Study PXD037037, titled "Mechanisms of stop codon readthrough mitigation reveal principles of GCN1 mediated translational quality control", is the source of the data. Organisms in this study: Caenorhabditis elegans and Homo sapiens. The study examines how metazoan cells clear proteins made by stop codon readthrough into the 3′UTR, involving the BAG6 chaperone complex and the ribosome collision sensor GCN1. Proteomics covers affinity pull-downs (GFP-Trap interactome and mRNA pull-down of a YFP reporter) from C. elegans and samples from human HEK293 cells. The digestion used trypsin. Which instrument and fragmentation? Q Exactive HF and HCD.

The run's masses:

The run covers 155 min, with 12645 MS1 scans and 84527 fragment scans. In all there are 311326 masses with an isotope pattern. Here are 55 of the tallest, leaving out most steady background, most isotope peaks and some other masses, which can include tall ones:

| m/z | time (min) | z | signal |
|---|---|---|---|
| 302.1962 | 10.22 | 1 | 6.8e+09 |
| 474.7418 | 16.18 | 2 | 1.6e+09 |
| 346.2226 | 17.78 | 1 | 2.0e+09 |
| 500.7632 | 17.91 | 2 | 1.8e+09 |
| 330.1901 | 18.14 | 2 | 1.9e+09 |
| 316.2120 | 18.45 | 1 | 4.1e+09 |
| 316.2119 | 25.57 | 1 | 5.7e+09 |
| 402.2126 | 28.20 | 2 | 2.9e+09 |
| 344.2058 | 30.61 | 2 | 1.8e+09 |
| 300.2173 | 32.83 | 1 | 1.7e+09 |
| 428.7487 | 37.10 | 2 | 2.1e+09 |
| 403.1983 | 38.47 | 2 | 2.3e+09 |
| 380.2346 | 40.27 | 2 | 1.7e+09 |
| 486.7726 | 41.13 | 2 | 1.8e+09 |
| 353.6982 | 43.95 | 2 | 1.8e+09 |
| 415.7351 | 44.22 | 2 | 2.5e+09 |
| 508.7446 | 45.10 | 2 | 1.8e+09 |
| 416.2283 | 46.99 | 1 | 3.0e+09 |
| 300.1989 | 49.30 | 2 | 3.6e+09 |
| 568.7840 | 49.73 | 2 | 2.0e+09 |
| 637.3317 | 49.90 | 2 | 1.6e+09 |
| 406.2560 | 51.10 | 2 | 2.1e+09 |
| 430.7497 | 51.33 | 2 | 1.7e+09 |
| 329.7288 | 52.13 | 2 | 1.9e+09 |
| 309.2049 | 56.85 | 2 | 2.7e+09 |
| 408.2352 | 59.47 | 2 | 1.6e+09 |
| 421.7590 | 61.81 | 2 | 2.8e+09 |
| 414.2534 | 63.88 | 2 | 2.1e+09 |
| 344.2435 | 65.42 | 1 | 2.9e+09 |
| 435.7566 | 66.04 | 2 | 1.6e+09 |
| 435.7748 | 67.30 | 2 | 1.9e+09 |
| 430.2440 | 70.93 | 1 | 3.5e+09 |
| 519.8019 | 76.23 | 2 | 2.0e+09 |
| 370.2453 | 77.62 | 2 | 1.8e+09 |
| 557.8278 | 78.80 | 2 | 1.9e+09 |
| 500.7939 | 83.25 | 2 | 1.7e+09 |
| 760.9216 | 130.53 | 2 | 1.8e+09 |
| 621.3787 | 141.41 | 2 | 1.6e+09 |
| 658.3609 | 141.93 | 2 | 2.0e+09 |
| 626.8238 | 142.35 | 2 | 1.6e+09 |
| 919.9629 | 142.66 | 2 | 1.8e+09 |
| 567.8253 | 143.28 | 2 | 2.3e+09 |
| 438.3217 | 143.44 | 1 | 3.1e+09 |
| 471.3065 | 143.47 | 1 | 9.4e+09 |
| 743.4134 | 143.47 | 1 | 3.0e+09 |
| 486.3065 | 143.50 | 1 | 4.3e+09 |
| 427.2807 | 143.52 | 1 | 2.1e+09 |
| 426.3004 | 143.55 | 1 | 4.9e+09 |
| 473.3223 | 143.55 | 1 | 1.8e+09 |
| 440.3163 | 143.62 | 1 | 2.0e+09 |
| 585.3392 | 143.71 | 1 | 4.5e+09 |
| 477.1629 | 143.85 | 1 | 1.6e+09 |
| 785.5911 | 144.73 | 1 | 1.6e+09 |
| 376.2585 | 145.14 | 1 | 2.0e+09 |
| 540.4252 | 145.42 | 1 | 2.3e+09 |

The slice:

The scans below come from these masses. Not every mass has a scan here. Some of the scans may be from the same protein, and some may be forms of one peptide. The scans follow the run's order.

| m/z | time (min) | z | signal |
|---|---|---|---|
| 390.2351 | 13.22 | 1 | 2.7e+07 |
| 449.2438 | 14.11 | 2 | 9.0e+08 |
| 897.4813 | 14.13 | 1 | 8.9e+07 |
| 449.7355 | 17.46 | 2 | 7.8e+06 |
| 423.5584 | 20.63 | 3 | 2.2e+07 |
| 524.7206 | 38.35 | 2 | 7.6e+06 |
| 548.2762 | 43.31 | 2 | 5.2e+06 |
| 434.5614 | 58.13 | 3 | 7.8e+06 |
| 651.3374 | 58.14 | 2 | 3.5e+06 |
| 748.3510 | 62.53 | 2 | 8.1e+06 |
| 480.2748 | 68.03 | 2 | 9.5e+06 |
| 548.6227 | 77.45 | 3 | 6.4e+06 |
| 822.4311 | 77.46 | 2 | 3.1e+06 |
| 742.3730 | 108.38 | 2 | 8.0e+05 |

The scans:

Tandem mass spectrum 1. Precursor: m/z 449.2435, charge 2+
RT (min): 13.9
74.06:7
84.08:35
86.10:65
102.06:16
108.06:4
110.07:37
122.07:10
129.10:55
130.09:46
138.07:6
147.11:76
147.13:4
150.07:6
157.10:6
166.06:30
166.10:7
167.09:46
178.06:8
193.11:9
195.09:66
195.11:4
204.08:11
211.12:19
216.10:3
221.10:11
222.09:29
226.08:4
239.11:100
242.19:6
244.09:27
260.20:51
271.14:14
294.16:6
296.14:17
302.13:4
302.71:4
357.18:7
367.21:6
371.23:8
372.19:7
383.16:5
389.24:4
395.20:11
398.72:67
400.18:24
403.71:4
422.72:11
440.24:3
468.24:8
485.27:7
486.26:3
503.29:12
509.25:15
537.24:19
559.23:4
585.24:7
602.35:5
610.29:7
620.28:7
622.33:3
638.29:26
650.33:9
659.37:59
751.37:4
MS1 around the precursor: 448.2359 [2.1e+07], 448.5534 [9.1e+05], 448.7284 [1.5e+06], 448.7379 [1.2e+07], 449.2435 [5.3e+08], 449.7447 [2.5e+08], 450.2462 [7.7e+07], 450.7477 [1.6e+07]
Putative IDs: {"THGVNELK": "confident, 99%"}
What each peak is: a1 = 74.06, imm. K-NH3 = 84.08, imm. L/I = 86.10, imm. E = 102.06, imm. H = 110.07, y1-H2O = 129.10, y1-NH3 = 130.09, y1 = 147.11, int(GV) = 157.10, int(HG-CO) = 167.09, int(HG) = 195.09, a2 = 211.12, int(NE-CO) = 216.10, b2-H2O = 221.10, int(NE-H2O) = 226.08, b2 = 239.11, y2-H2O = 242.19, int(NE) = 244.09, y2 = 260.20, int(GVN) = 271.14, int(HGV) = 294.16, b3 = 296.14, int(NEL) = 357.18, a4 = 367.21, y3-H2O = 371.23, y3 = 389.24, b4 = 395.20, y7 2+ = 398.72, int(GVNE) = 400.18, precursor-H2O 2+ = 440.24, y4-H2O = 485.27, y4-NH3 = 486.26, y4 = 503.29, b5 = 509.25, y5 = 602.35, a6 = 610.29, b6-H2O = 620.28, b6 = 638.29, y6 = 659.37, b7 = 751.37

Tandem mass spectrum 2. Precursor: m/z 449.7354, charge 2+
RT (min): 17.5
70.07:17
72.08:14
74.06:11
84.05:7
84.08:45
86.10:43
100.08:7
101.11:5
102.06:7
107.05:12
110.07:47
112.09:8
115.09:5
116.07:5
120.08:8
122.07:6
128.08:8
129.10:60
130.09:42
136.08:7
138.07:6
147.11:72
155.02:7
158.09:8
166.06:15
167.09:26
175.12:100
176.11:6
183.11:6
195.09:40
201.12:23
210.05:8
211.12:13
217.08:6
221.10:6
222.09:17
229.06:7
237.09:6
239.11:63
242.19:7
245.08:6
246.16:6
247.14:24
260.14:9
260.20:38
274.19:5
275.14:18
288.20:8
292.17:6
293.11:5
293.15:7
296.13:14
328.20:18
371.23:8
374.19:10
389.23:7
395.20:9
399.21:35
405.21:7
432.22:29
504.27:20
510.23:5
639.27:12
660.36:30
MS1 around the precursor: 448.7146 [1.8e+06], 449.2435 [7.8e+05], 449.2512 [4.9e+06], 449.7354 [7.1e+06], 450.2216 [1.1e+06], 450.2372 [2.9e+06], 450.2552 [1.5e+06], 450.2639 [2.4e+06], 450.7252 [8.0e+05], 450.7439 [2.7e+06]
Against scan 1, this peptide measures about 0.98 Da heavier. The peaks in common include that scan's b2, b3, b4, y1 and y2. Moved by the same mass, divided by the ion's charge: scan 1's b5 to 510.23, b6 to 639.27, y4 to 504.27, y6 to 660.36, y7 2+ to 399.21.
Putative IDs: {"THGVN(+0.98)ELK": "confident, 99%"}
What each peak is: imm. V = 72.08, a1 = 74.06, imm. E-H2O = 84.05, imm. K-NH3 = 84.08, imm. L/I = 86.10, imm. K = 101.11, imm. E = 102.06, imm. H = 110.07, y1-H2O = 129.10, y1-NH3 = 130.09, y1 = 147.11, int(HG-CO) = 167.09, int(HG) = 195.09, a2 = 211.12, int(N(+0.98)E-CO) = 217.08, b2-H2O = 221.10, b2 = 239.11, y2-H2O = 242.19, int(N(+0.98)E) = 245.08, y2 = 260.20, b3 = 296.13, y3-H2O = 371.23, b4 = 395.20, y7 2+ = 399.21, y4 = 504.27, b5 = 510.23, b6 = 639.27, y6 = 660.36

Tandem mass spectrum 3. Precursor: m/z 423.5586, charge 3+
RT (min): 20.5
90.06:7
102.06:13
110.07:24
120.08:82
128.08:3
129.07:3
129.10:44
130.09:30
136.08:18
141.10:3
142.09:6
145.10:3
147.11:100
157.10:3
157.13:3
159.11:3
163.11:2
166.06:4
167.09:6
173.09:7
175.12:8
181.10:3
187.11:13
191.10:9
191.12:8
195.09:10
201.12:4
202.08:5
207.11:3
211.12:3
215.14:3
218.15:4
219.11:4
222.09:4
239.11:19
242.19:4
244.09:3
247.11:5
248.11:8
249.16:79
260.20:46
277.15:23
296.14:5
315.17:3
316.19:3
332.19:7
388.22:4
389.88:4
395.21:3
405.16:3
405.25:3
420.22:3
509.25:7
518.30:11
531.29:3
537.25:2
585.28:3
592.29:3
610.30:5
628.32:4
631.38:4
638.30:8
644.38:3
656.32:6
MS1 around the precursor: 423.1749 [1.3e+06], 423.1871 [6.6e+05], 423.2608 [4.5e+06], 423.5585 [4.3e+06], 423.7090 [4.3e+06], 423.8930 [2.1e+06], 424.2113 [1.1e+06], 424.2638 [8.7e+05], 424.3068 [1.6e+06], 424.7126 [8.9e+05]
Relative to scan 1, the neutral mass is about 371.18 Da heavier. The peaks in common include that scan's b2, b3, b4, b5 and y1. Moved by the same mass: scan 1's y2 to 631.38 (y5 here).
Putative IDs: {"THGVNELK(+58.01)NAK": "likely, 75%"}
What each peak is: imm. E = 102.06, imm. H = 110.07, y1-H2O = 129.10, y1-NH3 = 130.09, y1 = 147.11, y2-NH3 = 201.12, a2 = 211.12, y2 = 218.15, b2 = 239.11, b3 = 296.14, y3-NH3 = 315.17, y5 2+ = 316.19, y3 = 332.19, y10 3+ = 389.88, b4 = 395.21, b5 = 509.25, y4 = 518.30, y5 = 631.38

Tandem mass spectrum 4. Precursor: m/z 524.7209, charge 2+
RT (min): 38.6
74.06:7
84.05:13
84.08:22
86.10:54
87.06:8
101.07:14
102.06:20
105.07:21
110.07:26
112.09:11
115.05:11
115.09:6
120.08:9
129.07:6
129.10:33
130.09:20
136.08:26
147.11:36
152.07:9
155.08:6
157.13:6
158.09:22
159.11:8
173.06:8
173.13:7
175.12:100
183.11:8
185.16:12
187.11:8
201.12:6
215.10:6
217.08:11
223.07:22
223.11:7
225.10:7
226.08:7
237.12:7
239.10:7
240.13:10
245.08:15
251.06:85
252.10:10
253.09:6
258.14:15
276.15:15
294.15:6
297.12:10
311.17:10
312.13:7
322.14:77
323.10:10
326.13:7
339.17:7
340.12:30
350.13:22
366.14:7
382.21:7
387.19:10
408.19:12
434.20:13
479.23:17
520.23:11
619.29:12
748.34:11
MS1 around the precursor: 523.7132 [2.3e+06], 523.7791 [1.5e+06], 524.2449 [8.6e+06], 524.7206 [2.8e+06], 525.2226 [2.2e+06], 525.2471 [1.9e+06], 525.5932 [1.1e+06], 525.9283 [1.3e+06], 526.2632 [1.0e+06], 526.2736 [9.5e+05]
Putative IDs: no reliable match

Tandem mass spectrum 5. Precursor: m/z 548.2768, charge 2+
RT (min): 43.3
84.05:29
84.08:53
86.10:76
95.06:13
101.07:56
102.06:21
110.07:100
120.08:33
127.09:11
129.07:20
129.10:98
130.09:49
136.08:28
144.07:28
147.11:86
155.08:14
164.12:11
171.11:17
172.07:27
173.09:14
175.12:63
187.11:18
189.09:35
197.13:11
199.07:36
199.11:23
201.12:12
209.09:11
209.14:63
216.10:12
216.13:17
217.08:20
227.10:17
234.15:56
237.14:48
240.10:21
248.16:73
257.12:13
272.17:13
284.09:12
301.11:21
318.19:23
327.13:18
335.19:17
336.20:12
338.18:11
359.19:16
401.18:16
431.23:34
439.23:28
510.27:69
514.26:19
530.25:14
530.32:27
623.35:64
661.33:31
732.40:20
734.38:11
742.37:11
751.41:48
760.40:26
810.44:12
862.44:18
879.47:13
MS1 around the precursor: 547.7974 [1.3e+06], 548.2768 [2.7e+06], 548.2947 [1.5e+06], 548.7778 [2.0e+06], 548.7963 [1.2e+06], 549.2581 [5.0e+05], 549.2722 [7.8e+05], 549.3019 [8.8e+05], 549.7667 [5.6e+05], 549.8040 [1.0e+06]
Putative IDs: {"DTQQLATYR": "confident, 99%"}
What each peak is: imm. Q-NH3 = 84.05, imm. L/I = 86.10, imm. Q = 101.07, imm. Y = 136.08, y1 = 175.12, a2 = 189.09, b2-H2O = 199.07, b2 = 217.08, b3-H2O = 327.13, y2 = 338.18, y7-H2O 2+ = 431.23, y3 = 439.23, y4 = 510.27, y5 = 623.35, y6-NH3 = 734.38, y6 = 751.41, y7-NH3 = 862.44, y7 = 879.47
Looks chimeric with: REDIFVTSK (2+), giving y1 = 147.11, y2 = 234.15, y3 = 335.19, b3 = 401.18, b4 = 514.26, b5 = 661.33, b6 = 760.40

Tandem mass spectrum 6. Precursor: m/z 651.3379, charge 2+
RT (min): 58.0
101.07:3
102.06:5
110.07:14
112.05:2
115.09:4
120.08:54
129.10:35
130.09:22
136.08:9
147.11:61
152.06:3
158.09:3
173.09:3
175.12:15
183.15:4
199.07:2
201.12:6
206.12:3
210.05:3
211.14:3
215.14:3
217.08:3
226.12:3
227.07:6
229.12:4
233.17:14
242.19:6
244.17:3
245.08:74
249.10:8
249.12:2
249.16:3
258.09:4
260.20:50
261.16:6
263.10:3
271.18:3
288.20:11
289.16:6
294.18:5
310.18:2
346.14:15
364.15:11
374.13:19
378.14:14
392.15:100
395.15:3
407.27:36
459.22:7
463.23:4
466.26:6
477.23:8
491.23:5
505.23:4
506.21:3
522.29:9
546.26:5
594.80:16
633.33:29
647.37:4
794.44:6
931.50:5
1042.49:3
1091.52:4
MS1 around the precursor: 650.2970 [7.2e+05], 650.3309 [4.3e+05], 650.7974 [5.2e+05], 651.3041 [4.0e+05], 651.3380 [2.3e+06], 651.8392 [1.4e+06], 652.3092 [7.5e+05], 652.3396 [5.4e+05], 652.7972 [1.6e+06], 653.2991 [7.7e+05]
Putative IDs: {"IPC(+57.02)HFTGTAGIK": "confident, 99%"}
What each peak is: imm. H = 110.07, imm. F = 120.08, y1-H2O = 129.10, y1-NH3 = 130.09, y1 = 147.11, a2 = 183.15, b2 = 211.14, y2-H2O = 242.19, y2 = 260.20, int(PC(+57.02)H) = 395.15, y9 2+ = 466.26, y11 2+ = 594.80, y7 = 647.37, y8 = 794.44, y9 = 931.50

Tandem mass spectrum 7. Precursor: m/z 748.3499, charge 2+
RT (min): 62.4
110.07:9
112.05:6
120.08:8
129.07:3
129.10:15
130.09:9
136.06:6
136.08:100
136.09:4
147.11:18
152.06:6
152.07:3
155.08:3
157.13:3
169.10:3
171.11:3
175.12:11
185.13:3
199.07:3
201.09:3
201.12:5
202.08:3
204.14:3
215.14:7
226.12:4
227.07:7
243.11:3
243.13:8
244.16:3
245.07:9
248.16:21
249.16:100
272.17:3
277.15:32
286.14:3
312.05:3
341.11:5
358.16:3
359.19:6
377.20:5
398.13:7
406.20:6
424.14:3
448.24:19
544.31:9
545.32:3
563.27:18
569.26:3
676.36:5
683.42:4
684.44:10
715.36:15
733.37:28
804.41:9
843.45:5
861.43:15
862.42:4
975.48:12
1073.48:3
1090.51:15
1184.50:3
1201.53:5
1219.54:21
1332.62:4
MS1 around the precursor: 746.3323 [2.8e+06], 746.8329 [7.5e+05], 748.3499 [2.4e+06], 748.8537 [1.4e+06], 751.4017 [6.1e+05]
Putative IDs: {"YLEDNGAGLDAETK": "confident, 99%"}
What each peak is: int(GA) = 129.07, y1-H2O = 129.10, y1-NH3 = 130.09, imm. Y = 136.08, y1 = 147.11, int(GL) = 171.11, int(AE) = 201.09, int(LE-CO) = 215.14, int(NGA) = 243.11, int(LE) = 243.13, y2 = 248.16, a2 = 249.16, b2 = 277.15, int(GLD) = 286.14, int(LED) = 358.16, y3-H2O = 359.19, y3 = 377.20, b3 = 406.20, y4 = 448.24, y5 = 563.27, y6 = 676.36, y7-H2O = 715.36, y7 = 733.37, y8 = 804.41, y9 = 861.43, y10 = 975.48, y11-NH3 = 1073.48, y11 = 1090.51, y12-H2O = 1201.53, y12 = 1219.54, y13 = 1332.62

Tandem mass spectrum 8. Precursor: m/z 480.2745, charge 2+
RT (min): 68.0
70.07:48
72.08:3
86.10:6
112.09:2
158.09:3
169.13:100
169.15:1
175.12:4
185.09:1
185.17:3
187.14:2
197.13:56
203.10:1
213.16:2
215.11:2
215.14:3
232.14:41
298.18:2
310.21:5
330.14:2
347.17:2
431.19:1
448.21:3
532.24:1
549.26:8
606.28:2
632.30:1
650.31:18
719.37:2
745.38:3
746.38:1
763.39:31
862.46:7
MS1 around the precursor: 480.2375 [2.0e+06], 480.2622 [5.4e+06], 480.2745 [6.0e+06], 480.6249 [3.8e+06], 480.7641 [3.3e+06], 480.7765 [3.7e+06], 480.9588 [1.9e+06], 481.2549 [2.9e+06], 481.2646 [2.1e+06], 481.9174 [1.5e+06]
Putative IDs: {"EIEIAVTGK": "possible, 60%"}
What each peak is: imm. V = 72.08, imm. L/I = 86.10, a2 = 215.14

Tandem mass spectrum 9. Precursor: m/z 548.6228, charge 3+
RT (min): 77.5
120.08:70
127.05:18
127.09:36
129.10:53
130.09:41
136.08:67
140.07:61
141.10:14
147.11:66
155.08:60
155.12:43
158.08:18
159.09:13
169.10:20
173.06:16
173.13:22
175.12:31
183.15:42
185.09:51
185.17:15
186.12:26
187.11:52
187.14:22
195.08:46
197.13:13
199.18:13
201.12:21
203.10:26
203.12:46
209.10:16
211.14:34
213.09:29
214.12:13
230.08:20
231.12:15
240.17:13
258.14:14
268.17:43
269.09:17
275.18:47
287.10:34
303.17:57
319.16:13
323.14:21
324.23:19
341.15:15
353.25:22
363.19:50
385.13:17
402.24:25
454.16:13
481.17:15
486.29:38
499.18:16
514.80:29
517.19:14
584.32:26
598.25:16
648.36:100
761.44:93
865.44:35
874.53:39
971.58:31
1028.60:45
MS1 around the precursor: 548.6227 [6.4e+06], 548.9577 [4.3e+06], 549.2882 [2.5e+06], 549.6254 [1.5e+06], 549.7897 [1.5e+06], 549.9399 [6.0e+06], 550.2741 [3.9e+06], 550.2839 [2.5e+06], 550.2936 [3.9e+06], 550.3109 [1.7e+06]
Putative IDs: {"ETGDNVGPLIVK(+58.01)SEK": "likely, 75%"}
What each peak is: y1-H2O = 129.10, y1-NH3 = 130.09, y1 = 147.11, a2 = 203.10, b2-H2O = 213.09, y2-H2O = 258.14, int(GPL) = 268.17, int(GDN) = 287.10, int(PLI) = 324.23, y3 = 363.19, b4-H2O = 385.13, y8 2+ = 486.29, b5-H2O = 499.18, y9 2+ = 514.80, b5 = 517.19, b6-H2O = 598.25, y5 = 648.36, y6 = 761.44, y7 = 874.53, y8 = 971.58, y9 = 1028.60

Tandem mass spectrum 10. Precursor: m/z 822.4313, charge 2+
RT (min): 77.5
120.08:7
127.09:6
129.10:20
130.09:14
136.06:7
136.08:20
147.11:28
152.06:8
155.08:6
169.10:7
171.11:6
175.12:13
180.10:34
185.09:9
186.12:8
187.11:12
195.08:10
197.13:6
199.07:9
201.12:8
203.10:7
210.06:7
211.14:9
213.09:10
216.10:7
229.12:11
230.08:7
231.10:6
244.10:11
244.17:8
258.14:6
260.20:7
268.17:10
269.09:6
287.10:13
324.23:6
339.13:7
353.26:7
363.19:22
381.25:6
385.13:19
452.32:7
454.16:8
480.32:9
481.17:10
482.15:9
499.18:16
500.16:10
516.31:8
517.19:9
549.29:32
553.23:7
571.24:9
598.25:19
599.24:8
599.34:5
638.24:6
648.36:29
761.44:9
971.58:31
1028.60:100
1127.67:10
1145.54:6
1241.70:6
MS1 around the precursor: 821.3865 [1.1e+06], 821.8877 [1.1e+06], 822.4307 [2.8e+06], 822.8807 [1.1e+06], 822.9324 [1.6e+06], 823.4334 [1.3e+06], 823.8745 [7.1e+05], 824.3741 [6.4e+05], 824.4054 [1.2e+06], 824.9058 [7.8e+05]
Putative IDs: {"ETGDNVGPLIVK(+58.01)SEK": "likely, 75%"}
What each peak is: int(GP-CO) = 127.09, y1-H2O = 129.10, y1-NH3 = 130.09, y1 = 147.11, int(GP) = 155.08, a2 = 203.10, int(PL) = 211.14, b2-H2O = 213.09, int(DN) = 230.08, b2 = 231.10, y2-H2O = 258.14, int(GPL) = 268.17, int(GDN) = 287.10, int(PLI) = 324.23, y3 = 363.19, int(GPLI) = 381.25, b4-H2O = 385.13, b5-H2O = 499.18, b5-NH3 = 500.16, b5 = 517.19, y4 = 549.29, b6-H2O = 598.25, b6-NH3 = 599.24, y5 = 648.36, y6 = 761.44, y8 = 971.58, y9 = 1028.60, y10 = 1127.67

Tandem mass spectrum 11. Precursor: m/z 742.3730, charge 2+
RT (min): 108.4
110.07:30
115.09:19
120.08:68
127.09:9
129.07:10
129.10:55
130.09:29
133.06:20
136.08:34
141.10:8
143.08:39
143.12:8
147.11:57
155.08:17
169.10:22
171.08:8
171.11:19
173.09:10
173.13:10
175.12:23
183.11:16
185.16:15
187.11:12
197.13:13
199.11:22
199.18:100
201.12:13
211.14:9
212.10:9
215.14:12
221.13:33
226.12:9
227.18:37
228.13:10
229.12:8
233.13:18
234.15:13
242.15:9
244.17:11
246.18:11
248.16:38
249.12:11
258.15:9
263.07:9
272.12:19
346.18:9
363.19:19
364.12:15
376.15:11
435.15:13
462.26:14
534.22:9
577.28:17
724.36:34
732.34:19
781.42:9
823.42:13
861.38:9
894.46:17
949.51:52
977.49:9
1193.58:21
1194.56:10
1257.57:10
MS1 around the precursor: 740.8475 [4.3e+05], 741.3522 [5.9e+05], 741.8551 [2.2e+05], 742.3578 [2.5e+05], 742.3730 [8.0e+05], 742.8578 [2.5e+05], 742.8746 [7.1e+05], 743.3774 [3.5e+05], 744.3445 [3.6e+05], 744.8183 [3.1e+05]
Putative IDs: {"IITDM(+15.99)AVFDVDTK": "confident, 99%"}
What each peak is: imm. F = 120.08, y1-H2O = 129.10, y1-NH3 = 130.09, y1 = 147.11, a2 = 199.18, b2 = 227.18, y2 = 248.16, y3 = 363.19, int(TDM(+15.99)) = 364.12, int(TDM(+15.99)A) = 435.15, y4 = 462.26, y5 = 577.28, y6 = 724.36, y7 = 823.42, y8 = 894.46, y9-CH4SO = 977.49, y11-CH4SO = 1193.58, y11 = 1257.57

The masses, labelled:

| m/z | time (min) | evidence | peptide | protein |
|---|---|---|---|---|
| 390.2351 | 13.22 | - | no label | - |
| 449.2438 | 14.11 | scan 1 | THGVNELK | rpl-15 |
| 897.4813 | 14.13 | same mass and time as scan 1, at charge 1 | THGVNELK | rpl-15 |
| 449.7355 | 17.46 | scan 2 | THGVN(+0.98)ELK | rpl-15 |
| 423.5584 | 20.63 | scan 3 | THGVNELK(+58.01)NAK (uncertain) | rpl-15, if the peptide is right |
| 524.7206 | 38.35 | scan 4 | no label | - |
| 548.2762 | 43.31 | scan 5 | DTQQLATYR | C30F12.5 |
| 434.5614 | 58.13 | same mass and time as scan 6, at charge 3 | IPC(+57.02)HFTGTAGIK | faah-1 |
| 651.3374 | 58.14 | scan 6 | IPC(+57.02)HFTGTAGIK | faah-1 |
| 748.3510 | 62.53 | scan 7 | YLEDNGAGLDAETK | prx-19 |
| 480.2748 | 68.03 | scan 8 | EIEIAVTGK (uncertain) | faah-1, if the peptide is right |
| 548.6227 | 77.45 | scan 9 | ETGDNVGPLIVK(+58.01)SEK (uncertain) | klp-17, if the peptide is right |
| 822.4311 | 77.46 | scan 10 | ETGDNVGPLIVK(+58.01)SEK (uncertain) | klp-17, if the peptide is right |
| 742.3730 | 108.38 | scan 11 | IITDM(+15.99)AVFDVDTK | C05C10.3 |